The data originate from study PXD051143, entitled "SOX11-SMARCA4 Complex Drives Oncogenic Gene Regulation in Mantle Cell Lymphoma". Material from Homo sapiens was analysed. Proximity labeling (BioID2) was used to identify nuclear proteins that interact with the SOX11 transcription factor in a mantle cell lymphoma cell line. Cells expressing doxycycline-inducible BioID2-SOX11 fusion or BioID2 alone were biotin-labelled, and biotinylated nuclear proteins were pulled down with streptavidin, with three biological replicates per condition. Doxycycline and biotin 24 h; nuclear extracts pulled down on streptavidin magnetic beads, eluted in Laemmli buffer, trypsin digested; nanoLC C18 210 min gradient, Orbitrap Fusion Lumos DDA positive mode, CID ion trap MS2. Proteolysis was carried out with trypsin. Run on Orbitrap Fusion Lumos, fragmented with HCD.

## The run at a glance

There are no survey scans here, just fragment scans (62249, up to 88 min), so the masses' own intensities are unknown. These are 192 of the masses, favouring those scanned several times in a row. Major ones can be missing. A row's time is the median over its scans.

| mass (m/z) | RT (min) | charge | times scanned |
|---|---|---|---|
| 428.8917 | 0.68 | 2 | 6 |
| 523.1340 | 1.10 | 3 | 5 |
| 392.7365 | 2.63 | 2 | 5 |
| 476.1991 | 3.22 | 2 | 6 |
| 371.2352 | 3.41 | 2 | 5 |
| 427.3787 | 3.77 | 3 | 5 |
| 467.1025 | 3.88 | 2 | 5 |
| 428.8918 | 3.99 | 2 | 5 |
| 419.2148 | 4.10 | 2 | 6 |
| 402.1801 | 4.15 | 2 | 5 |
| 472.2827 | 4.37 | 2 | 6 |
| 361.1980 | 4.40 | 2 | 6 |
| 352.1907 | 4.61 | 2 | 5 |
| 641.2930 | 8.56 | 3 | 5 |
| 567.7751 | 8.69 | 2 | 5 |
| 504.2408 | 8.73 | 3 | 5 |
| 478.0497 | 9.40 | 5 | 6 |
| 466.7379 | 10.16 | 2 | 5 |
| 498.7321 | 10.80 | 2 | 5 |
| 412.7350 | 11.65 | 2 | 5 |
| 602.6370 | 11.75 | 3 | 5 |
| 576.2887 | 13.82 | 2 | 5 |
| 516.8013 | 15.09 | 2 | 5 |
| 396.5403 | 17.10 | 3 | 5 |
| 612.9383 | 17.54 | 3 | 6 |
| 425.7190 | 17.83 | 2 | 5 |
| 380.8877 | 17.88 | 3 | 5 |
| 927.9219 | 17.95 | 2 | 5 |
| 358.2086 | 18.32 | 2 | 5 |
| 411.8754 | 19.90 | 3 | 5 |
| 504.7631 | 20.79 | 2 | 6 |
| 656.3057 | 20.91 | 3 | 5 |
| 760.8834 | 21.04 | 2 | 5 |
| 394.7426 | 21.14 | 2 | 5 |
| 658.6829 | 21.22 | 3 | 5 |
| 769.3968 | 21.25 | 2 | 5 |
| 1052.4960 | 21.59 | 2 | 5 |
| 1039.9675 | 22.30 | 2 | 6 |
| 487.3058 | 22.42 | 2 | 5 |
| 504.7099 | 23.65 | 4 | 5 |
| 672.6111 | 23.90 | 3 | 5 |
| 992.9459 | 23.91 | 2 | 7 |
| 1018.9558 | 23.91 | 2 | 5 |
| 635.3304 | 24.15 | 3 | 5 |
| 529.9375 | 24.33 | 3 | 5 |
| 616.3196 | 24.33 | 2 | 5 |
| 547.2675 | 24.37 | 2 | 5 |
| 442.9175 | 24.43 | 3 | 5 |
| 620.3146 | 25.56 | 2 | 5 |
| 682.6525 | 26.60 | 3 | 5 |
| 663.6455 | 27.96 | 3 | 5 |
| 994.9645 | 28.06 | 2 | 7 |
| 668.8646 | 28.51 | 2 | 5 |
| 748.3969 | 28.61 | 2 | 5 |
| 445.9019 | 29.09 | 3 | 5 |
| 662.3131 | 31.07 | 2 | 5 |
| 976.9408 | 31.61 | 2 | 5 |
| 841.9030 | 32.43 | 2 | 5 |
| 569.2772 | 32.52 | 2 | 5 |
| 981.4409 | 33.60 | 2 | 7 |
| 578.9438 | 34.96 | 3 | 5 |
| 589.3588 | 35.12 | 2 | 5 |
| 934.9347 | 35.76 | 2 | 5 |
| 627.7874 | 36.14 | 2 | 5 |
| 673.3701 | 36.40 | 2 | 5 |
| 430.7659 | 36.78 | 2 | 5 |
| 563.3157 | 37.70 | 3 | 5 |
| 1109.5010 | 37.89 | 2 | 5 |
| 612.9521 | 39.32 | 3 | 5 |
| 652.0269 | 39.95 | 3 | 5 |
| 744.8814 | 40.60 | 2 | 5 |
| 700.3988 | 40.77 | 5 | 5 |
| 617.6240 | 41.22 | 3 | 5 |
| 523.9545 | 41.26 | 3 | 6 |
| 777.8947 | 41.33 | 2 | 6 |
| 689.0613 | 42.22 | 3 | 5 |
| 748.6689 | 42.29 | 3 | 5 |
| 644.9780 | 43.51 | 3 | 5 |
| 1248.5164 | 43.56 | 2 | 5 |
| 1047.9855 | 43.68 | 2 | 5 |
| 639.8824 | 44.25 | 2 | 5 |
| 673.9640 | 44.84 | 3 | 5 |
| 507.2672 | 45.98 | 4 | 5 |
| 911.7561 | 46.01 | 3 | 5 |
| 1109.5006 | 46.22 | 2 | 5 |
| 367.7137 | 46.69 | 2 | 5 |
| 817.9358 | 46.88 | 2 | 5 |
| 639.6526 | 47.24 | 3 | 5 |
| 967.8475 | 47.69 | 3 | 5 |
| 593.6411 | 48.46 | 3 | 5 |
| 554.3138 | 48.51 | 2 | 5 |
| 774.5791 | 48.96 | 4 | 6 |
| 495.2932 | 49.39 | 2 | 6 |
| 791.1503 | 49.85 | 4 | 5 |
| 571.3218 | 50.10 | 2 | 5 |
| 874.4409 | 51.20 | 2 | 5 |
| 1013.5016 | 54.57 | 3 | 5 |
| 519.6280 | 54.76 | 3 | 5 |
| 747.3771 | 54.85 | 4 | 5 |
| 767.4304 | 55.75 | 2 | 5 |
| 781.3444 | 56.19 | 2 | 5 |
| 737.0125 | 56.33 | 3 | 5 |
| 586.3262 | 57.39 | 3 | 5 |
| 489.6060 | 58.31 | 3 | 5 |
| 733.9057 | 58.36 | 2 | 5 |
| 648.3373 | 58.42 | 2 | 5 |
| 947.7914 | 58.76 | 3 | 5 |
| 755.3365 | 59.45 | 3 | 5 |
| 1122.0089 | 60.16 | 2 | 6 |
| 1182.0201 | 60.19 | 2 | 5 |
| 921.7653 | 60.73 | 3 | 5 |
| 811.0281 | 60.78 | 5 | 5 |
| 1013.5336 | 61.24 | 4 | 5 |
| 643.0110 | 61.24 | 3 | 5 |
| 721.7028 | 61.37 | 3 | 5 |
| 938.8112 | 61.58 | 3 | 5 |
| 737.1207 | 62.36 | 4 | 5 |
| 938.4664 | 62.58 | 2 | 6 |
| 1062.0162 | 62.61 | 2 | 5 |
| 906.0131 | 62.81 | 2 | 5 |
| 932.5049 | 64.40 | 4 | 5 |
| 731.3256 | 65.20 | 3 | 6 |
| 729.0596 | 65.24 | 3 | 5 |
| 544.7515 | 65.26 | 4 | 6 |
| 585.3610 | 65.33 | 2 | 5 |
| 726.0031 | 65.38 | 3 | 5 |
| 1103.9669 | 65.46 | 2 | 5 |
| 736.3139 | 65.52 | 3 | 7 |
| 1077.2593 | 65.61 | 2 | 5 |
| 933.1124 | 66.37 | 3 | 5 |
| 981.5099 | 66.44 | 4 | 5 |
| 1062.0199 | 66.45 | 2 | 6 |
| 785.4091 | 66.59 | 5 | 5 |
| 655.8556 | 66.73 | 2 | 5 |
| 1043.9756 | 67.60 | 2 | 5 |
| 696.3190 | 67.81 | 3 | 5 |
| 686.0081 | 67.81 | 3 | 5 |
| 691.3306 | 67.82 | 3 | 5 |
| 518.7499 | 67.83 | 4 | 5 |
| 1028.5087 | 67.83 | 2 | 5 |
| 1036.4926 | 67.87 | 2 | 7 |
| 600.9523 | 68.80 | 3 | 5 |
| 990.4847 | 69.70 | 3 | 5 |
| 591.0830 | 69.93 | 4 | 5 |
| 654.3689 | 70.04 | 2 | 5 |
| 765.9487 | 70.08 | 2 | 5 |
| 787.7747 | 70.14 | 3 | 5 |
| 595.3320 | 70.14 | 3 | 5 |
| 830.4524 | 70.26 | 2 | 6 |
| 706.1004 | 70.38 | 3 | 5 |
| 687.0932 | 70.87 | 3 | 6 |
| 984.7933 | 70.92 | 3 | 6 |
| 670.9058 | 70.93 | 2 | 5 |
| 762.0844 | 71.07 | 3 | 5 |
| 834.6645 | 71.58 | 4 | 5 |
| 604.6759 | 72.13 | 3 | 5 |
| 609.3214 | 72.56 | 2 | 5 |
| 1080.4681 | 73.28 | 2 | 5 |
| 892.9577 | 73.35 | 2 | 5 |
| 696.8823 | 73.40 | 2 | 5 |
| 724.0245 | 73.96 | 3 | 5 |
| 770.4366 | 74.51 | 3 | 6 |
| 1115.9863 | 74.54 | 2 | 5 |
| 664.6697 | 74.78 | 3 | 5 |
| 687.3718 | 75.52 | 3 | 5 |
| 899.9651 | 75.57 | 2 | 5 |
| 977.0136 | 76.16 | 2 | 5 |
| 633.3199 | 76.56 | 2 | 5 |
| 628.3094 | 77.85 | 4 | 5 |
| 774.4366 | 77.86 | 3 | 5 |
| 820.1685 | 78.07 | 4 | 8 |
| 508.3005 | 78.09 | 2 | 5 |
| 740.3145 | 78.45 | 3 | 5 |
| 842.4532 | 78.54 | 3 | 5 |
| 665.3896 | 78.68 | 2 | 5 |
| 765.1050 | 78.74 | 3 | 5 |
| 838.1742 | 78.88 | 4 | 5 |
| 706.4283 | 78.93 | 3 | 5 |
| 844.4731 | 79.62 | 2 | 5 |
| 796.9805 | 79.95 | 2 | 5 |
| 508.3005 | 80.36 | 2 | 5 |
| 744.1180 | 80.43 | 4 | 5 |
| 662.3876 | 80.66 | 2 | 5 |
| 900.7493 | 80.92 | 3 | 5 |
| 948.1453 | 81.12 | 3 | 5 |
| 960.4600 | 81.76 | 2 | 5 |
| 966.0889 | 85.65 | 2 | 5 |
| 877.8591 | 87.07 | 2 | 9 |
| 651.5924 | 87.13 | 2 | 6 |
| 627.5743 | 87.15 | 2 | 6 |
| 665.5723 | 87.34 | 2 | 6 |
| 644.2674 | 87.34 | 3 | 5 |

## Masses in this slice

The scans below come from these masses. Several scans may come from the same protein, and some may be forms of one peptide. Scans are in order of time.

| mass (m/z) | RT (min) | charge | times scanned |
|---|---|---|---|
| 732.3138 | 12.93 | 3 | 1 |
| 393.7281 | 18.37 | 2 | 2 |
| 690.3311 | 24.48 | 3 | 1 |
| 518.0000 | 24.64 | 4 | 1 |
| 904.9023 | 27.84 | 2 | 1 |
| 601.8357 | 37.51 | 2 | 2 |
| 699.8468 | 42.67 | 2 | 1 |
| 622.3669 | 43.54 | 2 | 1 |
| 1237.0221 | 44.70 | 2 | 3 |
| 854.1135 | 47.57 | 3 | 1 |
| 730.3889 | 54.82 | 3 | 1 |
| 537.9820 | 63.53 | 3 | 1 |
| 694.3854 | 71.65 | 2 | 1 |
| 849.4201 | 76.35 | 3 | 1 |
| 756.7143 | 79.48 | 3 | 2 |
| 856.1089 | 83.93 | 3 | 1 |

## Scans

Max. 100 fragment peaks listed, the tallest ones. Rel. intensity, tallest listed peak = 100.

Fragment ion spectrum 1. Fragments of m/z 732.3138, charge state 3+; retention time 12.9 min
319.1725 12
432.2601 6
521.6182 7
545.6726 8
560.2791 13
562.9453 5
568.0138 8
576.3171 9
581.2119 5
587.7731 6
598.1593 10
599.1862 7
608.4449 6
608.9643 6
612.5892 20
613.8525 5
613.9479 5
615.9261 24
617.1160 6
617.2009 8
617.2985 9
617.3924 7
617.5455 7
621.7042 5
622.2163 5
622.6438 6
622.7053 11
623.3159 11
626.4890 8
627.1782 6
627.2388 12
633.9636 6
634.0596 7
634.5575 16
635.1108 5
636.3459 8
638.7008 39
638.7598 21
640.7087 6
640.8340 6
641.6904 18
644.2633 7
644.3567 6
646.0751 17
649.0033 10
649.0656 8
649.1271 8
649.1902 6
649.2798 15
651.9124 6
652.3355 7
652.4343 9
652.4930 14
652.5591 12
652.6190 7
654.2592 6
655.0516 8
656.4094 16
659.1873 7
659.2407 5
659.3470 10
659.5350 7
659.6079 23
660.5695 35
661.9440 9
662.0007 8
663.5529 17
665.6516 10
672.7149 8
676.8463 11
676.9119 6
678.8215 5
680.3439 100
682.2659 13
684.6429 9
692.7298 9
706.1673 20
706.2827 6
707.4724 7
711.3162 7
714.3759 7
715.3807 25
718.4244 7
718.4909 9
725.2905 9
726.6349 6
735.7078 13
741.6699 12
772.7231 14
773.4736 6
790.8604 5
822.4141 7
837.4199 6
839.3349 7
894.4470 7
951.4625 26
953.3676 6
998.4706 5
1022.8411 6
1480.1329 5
Suggested sequence: HSSGGGGGGAGGGGGSM[Oxidation]GGGGSGFISGR (confidence 90%)
Ions assigned:
951.4625: y11
319.1725: y3
725.2905: b10
636.3459: y6
839.3349: b12
894.4470: y10
837.4199: y9
432.2601: y4
953.3676: b14
726.6349: precursor-NH3 3+
654.2592: b9

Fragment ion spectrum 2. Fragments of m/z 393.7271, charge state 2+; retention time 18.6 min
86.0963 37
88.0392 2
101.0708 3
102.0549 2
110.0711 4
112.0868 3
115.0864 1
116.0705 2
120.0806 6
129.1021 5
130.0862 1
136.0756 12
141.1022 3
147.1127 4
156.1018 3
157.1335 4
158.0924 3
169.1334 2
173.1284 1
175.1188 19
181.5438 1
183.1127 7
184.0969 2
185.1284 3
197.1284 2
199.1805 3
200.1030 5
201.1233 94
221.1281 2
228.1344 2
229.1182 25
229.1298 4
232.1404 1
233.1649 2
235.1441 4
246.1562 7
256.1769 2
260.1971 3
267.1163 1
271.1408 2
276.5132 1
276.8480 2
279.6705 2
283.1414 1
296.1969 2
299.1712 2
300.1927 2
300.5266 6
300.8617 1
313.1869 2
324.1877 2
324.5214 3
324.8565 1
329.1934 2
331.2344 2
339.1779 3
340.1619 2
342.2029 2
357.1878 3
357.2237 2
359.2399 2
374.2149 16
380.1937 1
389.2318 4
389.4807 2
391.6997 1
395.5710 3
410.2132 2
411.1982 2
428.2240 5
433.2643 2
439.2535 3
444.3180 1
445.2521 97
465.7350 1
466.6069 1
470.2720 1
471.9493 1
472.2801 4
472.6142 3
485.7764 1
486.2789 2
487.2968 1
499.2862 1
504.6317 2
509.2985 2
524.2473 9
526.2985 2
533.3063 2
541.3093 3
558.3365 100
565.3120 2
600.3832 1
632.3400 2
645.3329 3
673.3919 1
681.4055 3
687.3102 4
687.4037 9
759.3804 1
Suggested sequence: DLIAQAR (confidence 75%)
Ions assigned:
558.3365: y5
445.2521: y4
201.1233: a2
86.0963: L/I immonium
229.1182: b2
175.1188: y1
374.2149: y3
246.1562: y2
428.2240: y4-NH3
200.1030: int(AQ)
229.1298: y2-NH3
157.1335: int(IA-CO)
158.0924: y1-NH3
185.1284: int(IA)
357.1878: y3-NH3
112.0868: R-NH3 immonium
101.0708: Q immonium
541.3093: y5-NH3
313.1869: int(IAQ)
271.1408: int(AQA)
88.0392: a1
342.2029: b3
279.6705: y5 2+

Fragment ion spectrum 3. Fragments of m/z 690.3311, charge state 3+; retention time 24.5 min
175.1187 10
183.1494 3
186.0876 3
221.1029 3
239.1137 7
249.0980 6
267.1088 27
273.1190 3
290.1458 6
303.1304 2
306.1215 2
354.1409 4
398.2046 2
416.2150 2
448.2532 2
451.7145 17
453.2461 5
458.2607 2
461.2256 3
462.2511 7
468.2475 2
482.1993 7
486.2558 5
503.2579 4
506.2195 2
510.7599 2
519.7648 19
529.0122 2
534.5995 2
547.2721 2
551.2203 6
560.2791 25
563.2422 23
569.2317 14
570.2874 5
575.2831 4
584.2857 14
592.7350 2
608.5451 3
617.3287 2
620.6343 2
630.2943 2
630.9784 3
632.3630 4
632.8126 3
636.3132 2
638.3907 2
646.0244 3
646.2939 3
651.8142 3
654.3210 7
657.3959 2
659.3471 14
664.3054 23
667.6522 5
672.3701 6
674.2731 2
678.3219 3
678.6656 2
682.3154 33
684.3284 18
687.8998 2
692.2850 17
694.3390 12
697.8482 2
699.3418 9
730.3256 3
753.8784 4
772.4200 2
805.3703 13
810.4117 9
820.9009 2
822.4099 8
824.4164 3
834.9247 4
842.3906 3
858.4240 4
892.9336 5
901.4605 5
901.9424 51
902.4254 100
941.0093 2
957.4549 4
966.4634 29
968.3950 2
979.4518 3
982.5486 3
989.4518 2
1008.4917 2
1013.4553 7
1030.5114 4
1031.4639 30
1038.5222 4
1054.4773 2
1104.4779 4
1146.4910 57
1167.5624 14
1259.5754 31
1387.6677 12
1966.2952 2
Suggested sequence: HESGASIKIDEPLEGSEDR (confidence 99%)
Ions assigned:
902.4254: y8
1146.4910: y10
901.9424: y17 2+
682.3154: b7
1259.5754: y11
1031.4639: y9
966.4634: y18 2+
267.1088: b2
563.2422: y5
664.3054: b7-H2O
519.7648: b10 2+
684.3284: precursor-H2O 3+
692.2850: y6
451.7145: y8 2+
569.2317: b6
584.2857: b11 2+
1167.5624: b11
805.3703: y7
694.3390: y12 2+
1387.6677: y12
175.1187: y1
810.4117: b8
1013.4553: y9-H2O
462.2511: b9 2+
482.1993: b5
654.3210: a7
239.1137: a2
290.1458: y2
551.2203: b6-H2O
249.0980: b2-H2O
486.2558: int(KIDE)
453.2461: b9-H2O 2+
892.9336: y17-H2O 2+
858.4240: y16 2+
957.4549: y18-H2O 2+
753.8784: b14 2+
354.1409: b3
575.2831: b11-H2O 2+
1038.5222: b10
632.8126: b12 2+
273.1190: y2-NH3
674.2731: y6-H2O
506.2195: y4
510.7599: b10-H2O 2+
630.2943: y11 2+
303.1304: int(SGAS)

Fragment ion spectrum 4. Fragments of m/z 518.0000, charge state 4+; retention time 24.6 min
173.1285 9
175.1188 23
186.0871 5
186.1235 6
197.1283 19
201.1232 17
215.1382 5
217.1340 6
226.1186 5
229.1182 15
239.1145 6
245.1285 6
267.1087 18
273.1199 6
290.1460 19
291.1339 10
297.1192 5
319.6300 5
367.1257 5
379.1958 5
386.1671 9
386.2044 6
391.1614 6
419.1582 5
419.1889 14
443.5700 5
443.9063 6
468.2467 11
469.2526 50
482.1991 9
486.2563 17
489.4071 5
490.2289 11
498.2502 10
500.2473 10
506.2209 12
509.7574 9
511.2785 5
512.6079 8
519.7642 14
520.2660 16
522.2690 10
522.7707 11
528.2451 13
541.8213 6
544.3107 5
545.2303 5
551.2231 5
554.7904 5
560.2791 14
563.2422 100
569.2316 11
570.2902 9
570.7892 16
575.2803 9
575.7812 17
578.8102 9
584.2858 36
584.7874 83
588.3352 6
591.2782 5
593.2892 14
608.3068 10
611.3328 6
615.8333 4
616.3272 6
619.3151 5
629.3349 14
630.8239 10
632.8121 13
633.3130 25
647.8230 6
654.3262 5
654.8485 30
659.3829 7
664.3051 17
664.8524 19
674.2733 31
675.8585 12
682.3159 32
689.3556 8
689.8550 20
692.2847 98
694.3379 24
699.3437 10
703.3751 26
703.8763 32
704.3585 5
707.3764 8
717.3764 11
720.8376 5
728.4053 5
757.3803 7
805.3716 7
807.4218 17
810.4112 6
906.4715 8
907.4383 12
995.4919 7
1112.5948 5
The same neutral mass as scan 3, in a different charge state and at about the same time. The peaks in common include scan 3's b12 2+, y1, y2, y4, y5, y6, y7 and y12 2+.
Suggested sequence: HESGASIKIDEPLEGSEDR (confidence 99%)
Ions assigned:
563.2422: y5
692.2847: y6
584.2858: b11 2+
682.3159: b7
674.2733: y6-H2O
694.3379: y12 2+
175.1188: y1
290.1460: y2
267.1087: b2
664.3051: b7-H2O
486.2563: int(KIDE)
520.2660: b10 2+ iso1
519.7642: b10 2+
419.1889: y3
632.8121: b12 2+
506.2209: y4
569.2316: b6
482.1991: b5
575.2803: b11-H2O 2+
906.4715: b9-NH3
689.3556: b13 2+
805.3716: y7
273.1199: y2-NH3
239.1145: a2
810.4112: b8
545.2303: y5-H2O
551.2231: b6-H2O

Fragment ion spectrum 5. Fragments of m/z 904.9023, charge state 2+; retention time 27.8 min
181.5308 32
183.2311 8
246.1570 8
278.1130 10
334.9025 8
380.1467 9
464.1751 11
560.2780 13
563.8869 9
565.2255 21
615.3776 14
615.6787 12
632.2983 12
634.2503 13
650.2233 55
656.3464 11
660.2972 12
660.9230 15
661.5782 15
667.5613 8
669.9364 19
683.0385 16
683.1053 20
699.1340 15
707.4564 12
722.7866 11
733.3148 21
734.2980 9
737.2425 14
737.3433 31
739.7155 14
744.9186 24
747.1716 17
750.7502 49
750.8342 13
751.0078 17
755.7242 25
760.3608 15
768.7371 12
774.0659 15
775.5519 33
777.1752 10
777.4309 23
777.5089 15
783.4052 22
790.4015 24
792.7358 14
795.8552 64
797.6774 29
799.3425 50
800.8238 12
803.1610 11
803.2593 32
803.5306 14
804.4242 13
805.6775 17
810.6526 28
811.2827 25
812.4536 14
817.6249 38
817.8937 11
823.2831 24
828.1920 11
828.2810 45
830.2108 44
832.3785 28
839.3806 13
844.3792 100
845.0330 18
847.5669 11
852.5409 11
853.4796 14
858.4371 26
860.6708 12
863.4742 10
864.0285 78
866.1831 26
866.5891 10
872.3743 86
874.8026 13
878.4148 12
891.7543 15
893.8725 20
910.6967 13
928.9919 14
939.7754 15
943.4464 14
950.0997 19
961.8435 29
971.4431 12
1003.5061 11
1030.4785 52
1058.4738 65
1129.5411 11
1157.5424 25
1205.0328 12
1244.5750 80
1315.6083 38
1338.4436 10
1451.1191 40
Suggested sequence: TDYNASVS[Formyl]VPDSSGPER (confidence 35%) or TDYNASVSVPDSS[Formyl]GPER (confidence 25%) or TDYNASVSVPDS[Formyl]SGPER (confidence 25%)
The doubt is over which residue is modified.
Ions assigned under the best match:
844.3792: y8
1244.5750: y12
1058.4738: y10
1315.6083: y13
1157.5424: y11
733.3148: b7-H2O
565.2255: b5
943.4464: y9
634.2503: b6-H2O
632.2983: y6
380.1467: b3
734.2980: b7-NH3

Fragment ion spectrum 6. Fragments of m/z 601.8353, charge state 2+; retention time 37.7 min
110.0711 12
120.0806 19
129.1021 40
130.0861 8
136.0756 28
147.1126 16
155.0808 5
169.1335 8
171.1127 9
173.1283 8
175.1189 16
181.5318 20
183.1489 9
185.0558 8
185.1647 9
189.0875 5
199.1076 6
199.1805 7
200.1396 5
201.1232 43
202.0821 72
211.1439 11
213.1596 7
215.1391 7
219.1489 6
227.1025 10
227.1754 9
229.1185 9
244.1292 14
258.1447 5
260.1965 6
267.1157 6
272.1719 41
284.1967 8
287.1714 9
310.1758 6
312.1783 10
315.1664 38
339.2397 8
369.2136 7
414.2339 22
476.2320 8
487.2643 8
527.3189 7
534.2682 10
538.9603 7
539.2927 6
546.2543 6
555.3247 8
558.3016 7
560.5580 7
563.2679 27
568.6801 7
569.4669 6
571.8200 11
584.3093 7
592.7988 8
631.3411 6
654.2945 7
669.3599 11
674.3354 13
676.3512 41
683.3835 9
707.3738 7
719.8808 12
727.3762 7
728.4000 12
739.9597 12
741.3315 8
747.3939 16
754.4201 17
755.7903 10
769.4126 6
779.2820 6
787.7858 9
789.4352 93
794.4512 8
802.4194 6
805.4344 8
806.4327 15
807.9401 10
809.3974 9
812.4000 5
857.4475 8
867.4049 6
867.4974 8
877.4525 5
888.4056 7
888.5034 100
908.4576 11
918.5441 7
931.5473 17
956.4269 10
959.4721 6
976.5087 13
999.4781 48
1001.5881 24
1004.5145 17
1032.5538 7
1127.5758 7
Suggested sequence: SNIVLLSAEEK (confidence 99%)
Ions assigned:
888.5034: y8
789.4352: y7
202.0821: b2
676.3512: y6
129.1021: y1-H2O
315.1664: b3
563.2679: y5
1001.5881: y9
414.2339: b4
147.1126: y1
287.1714: a3
130.0861: y1-NH3
476.2320: y4
185.0558: b2-NH3
527.3189: b5
258.1447: y2-H2O

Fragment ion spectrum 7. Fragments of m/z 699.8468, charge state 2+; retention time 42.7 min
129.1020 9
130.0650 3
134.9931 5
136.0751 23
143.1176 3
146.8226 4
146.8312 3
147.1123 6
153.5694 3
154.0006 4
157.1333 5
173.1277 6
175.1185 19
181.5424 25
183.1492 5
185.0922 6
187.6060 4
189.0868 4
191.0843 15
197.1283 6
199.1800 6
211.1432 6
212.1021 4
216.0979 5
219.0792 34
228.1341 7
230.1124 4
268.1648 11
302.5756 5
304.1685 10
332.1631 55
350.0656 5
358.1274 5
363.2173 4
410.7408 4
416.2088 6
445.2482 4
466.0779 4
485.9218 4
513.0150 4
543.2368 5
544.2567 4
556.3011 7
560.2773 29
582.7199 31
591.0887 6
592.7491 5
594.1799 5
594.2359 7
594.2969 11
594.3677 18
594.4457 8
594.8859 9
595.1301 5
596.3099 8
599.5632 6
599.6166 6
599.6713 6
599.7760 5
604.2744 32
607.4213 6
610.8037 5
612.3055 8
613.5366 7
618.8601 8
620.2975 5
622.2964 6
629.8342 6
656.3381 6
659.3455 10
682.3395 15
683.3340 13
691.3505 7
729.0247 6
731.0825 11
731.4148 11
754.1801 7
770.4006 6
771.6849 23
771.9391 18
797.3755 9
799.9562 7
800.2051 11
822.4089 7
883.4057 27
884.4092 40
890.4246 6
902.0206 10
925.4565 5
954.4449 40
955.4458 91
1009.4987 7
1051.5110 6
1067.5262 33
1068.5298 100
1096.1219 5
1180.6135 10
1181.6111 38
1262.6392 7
Suggested sequence: M[Oxidation]ALLASNSC[Carbamidomethyl]FIR (confidence 99%)
Ions assigned:
332.1631: b3
954.4449: y8
219.0792: b2
1067.5262: y9
883.4057: y7
175.1185: y1
191.0843: a2
268.1648: b3-CH4SO
1180.6135: y10
304.1685: a3
445.2482: b4

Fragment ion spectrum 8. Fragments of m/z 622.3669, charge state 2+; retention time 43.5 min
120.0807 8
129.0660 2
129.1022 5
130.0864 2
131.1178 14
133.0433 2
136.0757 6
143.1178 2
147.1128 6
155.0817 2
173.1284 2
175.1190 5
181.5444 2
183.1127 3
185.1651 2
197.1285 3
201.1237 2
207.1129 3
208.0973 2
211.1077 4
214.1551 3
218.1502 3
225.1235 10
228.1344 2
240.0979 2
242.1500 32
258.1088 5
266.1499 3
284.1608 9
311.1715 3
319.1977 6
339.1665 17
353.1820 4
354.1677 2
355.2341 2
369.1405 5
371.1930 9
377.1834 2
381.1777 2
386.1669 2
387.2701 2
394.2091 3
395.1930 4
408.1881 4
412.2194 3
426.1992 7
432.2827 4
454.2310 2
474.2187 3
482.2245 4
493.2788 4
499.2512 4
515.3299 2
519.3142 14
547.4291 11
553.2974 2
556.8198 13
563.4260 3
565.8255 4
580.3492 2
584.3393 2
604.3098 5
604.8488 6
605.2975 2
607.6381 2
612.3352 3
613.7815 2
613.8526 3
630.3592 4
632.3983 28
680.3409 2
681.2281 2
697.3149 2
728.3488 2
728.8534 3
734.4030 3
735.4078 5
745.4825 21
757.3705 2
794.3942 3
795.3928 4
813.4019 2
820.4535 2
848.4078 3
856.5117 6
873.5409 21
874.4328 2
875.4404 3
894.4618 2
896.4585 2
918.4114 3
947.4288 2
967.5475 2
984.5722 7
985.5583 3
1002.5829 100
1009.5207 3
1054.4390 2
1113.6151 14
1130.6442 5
Suggested sequence: LQEQILSLTAK (confidence 99%)
Ions assigned:
1002.5829: y9
242.1500: b2
632.3983: y6
745.4825: y7
873.5409: y8
519.3142: y5
1113.6151: y10-NH3
556.8198: y10-H2O 2+
225.1235: b2-NH3
371.1930: b3
984.5722: y9-H2O
319.1977: y3
856.5117: y8-NH3
147.1128: y1
258.1088: int(QE)
129.1022: y1-H2O
1130.6442: y10
565.8255: y10 2+
482.2245: b4-NH3
493.2788: y9-NH3 2+
499.2512: b4
432.2827: y4
353.1820: b3-H2O
985.5583: y9-NH3
214.1551: a2
613.8526: precursor-NH3 2+
612.3352: b5
218.1502: y2
240.0979: int(QE-H2O)
584.3393: a5
355.2341: int(QIL)
130.0864: y1-NH3
386.1669: int(QEQ)
201.1237: y2-NH3
354.1677: b3-NH3

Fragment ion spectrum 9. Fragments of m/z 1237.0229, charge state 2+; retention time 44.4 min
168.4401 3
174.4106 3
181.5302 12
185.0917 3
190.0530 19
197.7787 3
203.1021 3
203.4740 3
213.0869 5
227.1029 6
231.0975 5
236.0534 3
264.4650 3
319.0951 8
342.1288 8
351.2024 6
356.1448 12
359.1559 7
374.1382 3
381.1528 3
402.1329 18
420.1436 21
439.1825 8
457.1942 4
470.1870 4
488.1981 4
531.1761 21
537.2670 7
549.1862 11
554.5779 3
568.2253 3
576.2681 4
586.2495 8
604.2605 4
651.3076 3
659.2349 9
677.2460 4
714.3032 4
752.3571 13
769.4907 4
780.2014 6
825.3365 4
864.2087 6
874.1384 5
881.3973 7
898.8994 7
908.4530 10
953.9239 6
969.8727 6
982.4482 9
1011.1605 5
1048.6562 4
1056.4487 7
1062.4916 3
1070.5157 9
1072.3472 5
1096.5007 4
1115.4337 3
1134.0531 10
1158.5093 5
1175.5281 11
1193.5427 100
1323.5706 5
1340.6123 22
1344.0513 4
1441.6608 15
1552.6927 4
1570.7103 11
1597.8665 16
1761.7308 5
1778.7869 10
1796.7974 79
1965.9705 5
Suggested sequence: [Acetyl]-M[Oxidation]ETEQPEETFPNTETNGEFGK (confidence 99%)
Ions assigned:
1193.5427: y11
1796.7974: y16
1340.6123: y12
531.1761: b4-H2O
420.1436: b3
190.0530: b1
402.1329: b3-H2O
1441.6608: y13
752.3571: y7
356.1448: b3-CH4SO
1570.7103: y14
1175.5281: y11-H2O
549.1862: b4
1778.7869: y16-H2O
659.2349: b5-H2O
982.4482: y9
319.0951: b2
359.1559: int(TEQ)
881.3973: y8
898.8994: y16 2+
537.2670: y5
351.2024: y3
227.1029: int(PE)
953.9239: y17-H2O 2+
213.0869: int(ET-H2O)
231.0975: int(ET)
677.2460: b5
604.2605: int(PEETF)
1552.6927: y14-H2O
457.1942: int(PEET)
488.1981: int(ETEQ)
1096.5007: y10
651.3076: y6
203.1021: int(ET-CO)

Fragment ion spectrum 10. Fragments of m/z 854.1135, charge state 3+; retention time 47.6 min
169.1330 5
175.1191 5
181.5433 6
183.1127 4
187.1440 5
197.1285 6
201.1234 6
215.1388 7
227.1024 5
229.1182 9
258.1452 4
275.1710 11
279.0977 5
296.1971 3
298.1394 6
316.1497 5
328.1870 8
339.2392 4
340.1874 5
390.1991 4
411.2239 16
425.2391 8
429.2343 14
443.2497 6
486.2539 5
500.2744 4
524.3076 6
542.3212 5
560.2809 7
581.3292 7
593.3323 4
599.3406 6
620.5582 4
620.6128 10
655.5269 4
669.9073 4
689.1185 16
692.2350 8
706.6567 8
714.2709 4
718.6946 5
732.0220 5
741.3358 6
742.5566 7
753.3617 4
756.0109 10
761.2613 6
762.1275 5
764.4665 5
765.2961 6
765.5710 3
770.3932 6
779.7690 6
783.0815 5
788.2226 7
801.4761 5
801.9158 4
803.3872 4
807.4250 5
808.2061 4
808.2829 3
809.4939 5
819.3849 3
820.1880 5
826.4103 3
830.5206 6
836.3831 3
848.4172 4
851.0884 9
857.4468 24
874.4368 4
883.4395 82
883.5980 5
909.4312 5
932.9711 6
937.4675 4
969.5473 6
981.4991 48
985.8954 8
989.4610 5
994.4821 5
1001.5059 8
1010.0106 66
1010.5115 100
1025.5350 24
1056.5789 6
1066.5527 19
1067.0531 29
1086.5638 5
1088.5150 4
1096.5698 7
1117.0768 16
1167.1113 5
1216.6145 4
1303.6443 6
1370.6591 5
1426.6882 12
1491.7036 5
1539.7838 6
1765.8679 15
Suggested sequence: LDVTLGPVPEIGGSEAPAPQNKDQK (confidence 99%)
Ions assigned:
1010.5115: y20 2+ iso1
883.4395: y17 2+
1010.0106: y20 2+
981.4991: y19 2+
1067.0531: y21 2+ iso1
1025.5350: y9
857.4468: y7
1066.5527: y21 2+
1117.0768: y22 2+
411.2239: b4-H2O
1765.8679: y17
429.2343: b4
1426.6882: y14
275.1710: y2
229.1182: b2
328.1870: b3
1001.5059: y20-NH3 2+
215.1388: int(TL)
581.3292: b6-H2O
1096.5698: y10
298.1394: int(EAP)
524.3076: b5-H2O
599.3406: b6
197.1285: int(PV)
932.9711: y18 2+
201.1234: a2
770.3932: y15 2+
1539.7838: y15
227.1024: int(PE)
340.1874: int(PEI)
316.1497: int(DVT)
187.1440: int(TL-CO)
542.3212: b5
169.1330: int(PV-CO)
874.4368: y17-H2O 2+
390.1991: y3
258.1452: y2-NH3
593.3323: int(PVPEIG)

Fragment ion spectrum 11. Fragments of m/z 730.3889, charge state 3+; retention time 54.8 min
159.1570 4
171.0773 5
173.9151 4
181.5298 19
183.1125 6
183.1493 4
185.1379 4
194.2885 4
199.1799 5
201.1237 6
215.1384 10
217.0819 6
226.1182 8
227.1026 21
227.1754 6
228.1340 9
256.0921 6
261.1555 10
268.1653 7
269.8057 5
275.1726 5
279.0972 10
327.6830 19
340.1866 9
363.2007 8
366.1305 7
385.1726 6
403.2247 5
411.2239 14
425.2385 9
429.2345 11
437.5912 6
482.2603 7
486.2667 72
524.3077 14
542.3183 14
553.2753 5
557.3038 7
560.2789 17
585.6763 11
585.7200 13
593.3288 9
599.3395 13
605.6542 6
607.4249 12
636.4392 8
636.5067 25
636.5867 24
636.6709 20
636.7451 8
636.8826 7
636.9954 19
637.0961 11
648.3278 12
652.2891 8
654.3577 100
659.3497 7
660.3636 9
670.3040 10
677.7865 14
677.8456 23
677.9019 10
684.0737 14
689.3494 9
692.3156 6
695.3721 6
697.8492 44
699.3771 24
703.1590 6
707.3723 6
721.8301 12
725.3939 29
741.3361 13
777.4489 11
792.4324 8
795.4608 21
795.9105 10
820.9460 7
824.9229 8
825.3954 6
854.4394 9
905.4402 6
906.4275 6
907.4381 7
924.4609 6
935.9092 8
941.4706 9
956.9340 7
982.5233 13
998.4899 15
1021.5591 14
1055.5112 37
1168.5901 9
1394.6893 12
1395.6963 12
Against scan 10, the neutral mass is about 371.17 Da lighter. The peaks in common include scan 10's b4, b5 and b6. Shifted by that mass: that scan's y7 to 486.2667 (y4 here), y9 to 654.3577 (y6 here), y10 to 725.3939 (y7 here), y14 to 1055.5112 (y11 here), y15 to 1168.5901 (y12 here).
Suggested sequence: LDVTLGPVPEIGGSEAPAPQNK (confidence 99%)
Ions assigned:
654.3577: y6
486.2667: y4
697.8492: y14 2+
1055.5112: y11
725.3939: y7
795.4608: b8
227.1026: int(PE)
327.6830: y6 2+
998.4899: y10
542.3183: b5
1021.5591: b10
411.2239: b4-H2O
524.3077: b5-H2O
599.3395: b6
1395.6963: y14 iso1
1394.6893: y14
429.2345: b4
777.4489: b8-H2O
215.1384: int(TL)
795.9105: y16 2+
261.1555: y2
593.3288: int(PVPEIG)
1168.5901: y12
228.1340: int(IGG)
941.4706: y9
854.4394: y8
340.1866: int(PEI)
226.1182: int(PQ)
363.2007: y7 2+
268.1653: int(LGP)
557.3038: y5
217.0819: int(SE)
201.1237: a2
385.1726: int(SEAP)

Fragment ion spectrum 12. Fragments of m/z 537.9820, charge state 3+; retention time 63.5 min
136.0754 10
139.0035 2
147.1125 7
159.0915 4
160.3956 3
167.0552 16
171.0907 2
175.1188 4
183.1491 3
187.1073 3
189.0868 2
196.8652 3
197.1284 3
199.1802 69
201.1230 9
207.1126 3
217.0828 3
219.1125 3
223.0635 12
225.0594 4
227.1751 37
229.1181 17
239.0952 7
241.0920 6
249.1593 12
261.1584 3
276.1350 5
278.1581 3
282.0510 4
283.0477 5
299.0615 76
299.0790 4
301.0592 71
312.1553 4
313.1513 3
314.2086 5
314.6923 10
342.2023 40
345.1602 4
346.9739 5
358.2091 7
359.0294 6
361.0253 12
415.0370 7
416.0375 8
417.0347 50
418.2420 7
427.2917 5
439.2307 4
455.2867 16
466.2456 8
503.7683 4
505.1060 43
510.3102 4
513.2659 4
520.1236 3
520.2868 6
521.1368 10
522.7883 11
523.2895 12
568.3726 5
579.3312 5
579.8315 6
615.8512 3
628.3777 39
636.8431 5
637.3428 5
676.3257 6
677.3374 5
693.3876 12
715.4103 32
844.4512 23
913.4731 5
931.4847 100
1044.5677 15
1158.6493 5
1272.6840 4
Suggested sequence: IILDLISESPIK[Carboxymethyl]GR (confidence 75%)
Ions assigned:
931.4847: y8
199.1802: a2
342.2023: int(ILD)
628.3777: y5
227.1751: b2
715.4103: y6
844.4512: y7
229.1181: int(LD)
455.2867: b4
1044.5677: y9
693.3876: y12 2+
523.2895: y9 2+ iso1
522.7883: y9 2+
314.6923: y5 2+
201.1230: int(IS)
466.2456: y8 2+
358.2091: y6 2+
418.2420: y3
579.8315: y10 2+ iso1
579.3312: y10 2+
913.4731: y8-H2O
427.2917: a4
637.3428: y11 2+ iso1
636.8431: y11 2+
314.2086: int(LIS)
568.3726: b5
1272.6840: y11
175.1188: y1
217.0828: int(SE)
189.0868: int(SE-CO)

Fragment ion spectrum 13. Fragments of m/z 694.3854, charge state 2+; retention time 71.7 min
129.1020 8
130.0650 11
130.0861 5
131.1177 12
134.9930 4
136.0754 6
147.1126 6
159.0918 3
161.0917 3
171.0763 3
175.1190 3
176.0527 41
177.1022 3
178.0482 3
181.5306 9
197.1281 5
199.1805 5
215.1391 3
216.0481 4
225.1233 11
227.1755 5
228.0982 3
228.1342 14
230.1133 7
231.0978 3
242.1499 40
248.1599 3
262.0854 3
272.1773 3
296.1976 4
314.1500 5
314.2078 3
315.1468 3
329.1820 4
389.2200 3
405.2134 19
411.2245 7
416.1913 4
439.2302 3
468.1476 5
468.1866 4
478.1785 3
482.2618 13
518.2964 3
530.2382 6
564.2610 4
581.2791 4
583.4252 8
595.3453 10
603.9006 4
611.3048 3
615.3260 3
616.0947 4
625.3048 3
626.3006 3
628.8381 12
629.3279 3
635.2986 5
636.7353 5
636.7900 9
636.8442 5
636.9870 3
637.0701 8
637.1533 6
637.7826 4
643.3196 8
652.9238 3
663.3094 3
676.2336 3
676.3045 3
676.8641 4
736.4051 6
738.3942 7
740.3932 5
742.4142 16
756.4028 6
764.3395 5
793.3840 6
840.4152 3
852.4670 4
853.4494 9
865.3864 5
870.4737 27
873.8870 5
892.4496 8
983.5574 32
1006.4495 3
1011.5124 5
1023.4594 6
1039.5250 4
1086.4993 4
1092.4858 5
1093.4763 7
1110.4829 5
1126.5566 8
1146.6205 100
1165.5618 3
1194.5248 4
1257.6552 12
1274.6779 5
Suggested sequence: IQYLQFLAYTK (confidence 99%)
Ions assigned:
1146.6205: y9
242.1499: b2
983.5574: y8
870.4737: y7
405.2134: b3
742.4142: y6
482.2618: y4
1257.6552: y10-NH3
628.8381: y10-H2O 2+
225.1233: b2-NH3
595.3453: y5
853.4494: y7-NH3
129.1020: y1-H2O
411.2245: y3
147.1126: y1
136.0754: Y immonium
1274.6779: y10
130.0861: y1-NH3
852.4670: y7-H2O
248.1599: y2
389.2200: int(LQF)
518.2964: b4
629.3279: b5-NH3

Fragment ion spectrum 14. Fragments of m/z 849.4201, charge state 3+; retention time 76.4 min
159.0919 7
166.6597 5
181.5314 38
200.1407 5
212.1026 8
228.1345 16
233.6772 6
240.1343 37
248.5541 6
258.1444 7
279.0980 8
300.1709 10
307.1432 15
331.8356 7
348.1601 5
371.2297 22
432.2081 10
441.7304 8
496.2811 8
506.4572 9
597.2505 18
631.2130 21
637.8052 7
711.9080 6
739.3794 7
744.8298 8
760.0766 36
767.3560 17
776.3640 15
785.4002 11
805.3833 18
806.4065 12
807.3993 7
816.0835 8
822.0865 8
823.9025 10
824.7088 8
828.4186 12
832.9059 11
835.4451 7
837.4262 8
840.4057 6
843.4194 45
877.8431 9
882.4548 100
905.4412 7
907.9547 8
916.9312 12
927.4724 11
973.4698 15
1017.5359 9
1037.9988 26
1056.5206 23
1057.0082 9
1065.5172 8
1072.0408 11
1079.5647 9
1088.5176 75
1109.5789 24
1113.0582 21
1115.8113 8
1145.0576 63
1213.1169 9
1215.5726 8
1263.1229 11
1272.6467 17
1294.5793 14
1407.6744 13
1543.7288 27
Suggested sequence: EKLTELM[Oxidation]FEHYNIPAFFLC[Carbamidomethyl]K (confidence 99%)
Ions assigned:
882.4548: y7
1088.5176: y17 2+
1145.0576: y18 2+
843.4194: y13 2+
240.1343: b2-H2O
1037.9988: y16 2+
1109.5789: y9
1056.5206: y17-CH4SO 2+
371.2297: b3
1113.0582: y18-CH4SO 2+
1272.6467: y10
767.3560: b12-H2O 2+
228.1345: int(NI)
776.3640: b12 2+
973.4698: y15 2+
307.1432: y2
806.4065: y19 3+
832.9059: b13 2+
785.4002: y6
823.9025: b13-H2O 2+
441.7304: y7 2+
258.1444: b2
637.8052: b10 2+
200.1407: int(NI-CO)

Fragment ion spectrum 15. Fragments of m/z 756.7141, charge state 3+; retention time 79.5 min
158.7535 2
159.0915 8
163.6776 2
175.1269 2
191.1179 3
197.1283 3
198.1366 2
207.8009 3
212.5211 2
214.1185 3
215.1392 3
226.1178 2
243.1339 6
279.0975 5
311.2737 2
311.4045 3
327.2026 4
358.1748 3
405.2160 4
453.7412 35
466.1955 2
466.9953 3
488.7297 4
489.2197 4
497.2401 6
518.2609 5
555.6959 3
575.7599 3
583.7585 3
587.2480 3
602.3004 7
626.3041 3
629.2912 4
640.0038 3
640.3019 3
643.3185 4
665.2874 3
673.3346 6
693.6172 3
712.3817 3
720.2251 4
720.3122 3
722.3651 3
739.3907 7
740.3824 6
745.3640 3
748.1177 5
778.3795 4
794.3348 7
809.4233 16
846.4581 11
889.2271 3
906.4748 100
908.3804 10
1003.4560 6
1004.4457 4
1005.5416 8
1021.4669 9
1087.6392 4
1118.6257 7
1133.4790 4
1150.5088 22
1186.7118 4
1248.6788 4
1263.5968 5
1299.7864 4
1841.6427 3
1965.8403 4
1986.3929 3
Suggested sequence: ELFQEM[Oxidation]NIELVPPYMIASK (confidence 99%)
Ions assigned:
906.4748: y8
453.7412: y8 2+
1150.5088: b9
809.4233: y7
908.3804: b7
1021.4669: b8
1005.5416: y9
794.3348: b6
602.3004: int(PPYMI)
1118.6257: y10
1003.4560: b8-H2O
673.3346: int(PPYMIA)
243.1339: b2
1263.5968: b10
518.2609: b4
405.2160: y7 2+
1133.4790: b9-NH3
1004.4457: b8-NH3
489.2197: int(PPYM)
629.2912: b5-H2O
197.1283: int(VP)
215.1392: a2
358.1748: int(PPY)

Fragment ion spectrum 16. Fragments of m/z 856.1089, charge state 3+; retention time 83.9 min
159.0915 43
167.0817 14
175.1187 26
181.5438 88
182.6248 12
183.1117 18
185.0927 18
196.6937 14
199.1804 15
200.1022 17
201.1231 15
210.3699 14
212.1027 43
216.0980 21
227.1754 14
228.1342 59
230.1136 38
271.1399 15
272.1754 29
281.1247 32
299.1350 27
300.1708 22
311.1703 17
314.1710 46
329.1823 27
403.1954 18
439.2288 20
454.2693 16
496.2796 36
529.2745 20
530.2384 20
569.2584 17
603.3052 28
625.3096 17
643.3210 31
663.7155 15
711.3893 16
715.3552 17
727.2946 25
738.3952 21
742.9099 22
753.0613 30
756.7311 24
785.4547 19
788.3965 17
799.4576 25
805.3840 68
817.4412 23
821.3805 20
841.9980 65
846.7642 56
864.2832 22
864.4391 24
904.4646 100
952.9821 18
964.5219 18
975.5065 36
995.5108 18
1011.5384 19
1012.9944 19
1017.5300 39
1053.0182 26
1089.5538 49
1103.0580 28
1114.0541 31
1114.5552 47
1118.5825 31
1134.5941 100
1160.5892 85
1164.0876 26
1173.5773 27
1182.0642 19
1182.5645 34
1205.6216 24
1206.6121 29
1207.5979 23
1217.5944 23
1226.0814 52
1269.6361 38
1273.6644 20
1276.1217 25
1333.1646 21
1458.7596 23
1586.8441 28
Suggested sequence: GGPSPGDVEAIKNAIANASTLAEVER (confidence 90%)
Ions assigned:
904.4646: y8
1134.5941: y22 2+
1160.5892: y11
1089.5538: y10
314.1710: int(EAI)
212.1027: b3
975.5065: y9
281.1247: b4-H2O
603.3052: y5
1586.8441: y15
299.1350: b4
175.1187: y1
817.4412: y7
1458.7596: y14
1273.6644: y12
569.2584: int(PGDVEA)
271.1399: a4

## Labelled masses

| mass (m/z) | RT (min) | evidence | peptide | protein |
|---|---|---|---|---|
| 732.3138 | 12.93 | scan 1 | HSSGGGGGGAGGGGGSM[Oxidation]GGGGSGFISGR | MLLT6 |
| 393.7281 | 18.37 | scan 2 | DLIAQAR (uncertain) | DDX21 (or a close relative), if the peptide is right |
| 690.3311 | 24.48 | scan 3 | HESGASIKIDEPLEGSEDR | HNRNPK |
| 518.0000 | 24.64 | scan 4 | HESGASIKIDEPLEGSEDR | HNRNPK |
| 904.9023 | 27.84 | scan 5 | TDYNASVS[Formyl]VPDSSGPER (site uncertain) | HNRNPK |
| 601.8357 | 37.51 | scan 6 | SNIVLLSAEEK | MS4A1 |
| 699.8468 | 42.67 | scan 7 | M[Oxidation]ALLASNSC[Carbamidomethyl]FIR | FRG1 |
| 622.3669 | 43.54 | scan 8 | LQEQILSLTAK | MLLT6 |
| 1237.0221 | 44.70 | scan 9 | [Acetyl]-M[Oxidation]ETEQPEETFPNTETNGEFGK | HNRNPK |
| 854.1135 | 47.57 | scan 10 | LDVTLGPVPEIGGSEAPAPQNKDQK | EBNA1BP2 |
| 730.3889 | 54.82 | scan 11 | LDVTLGPVPEIGGSEAPAPQNK | EBNA1BP2 |
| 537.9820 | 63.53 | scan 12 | IILDLISESPIK[Carboxymethyl]GR (uncertain) | HNRNPK, if the peptide is right |
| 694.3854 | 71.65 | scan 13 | IQYLQFLAYTK | DOT1L |
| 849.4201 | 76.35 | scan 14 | EKLTELM[Oxidation]FEHYNIPAFFLC[Carbamidomethyl]K | ACTL6A |
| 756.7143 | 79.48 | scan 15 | ELFQEM[Oxidation]NIELVPPYMIASK | ACTL6A |
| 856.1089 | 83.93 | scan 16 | GGPSPGDVEAIKNAIANASTLAEVER | SNRPA1 |

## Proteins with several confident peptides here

- Scans 1 and 8: 2 peptides of Protein AF-17 (MLLT6, P55198). These scans cover residues 189-216 and 736-746 of its 1093 residues.
- Scans 3, 4, 5 and 9: 3 peptides of Heterogeneous nuclear ribonucleoprotein K (HNRNPK, P61978). These scans cover residues 1-21, 70-86 and 415-433 of its 463 residues. Scan 12 may belong here too.
- Scans 10 and 11: 2 peptides of Probable rRNA-processing protein EBP2 (EBNA1BP2, Q99848). These scans cover residues 70-94 of its 306 residues.
- Scans 14 and 15: 2 peptides of Actin-like protein 6A (ACTL6A, O96019). These scans cover residues 134-153 and 208-226 of its 429 residues.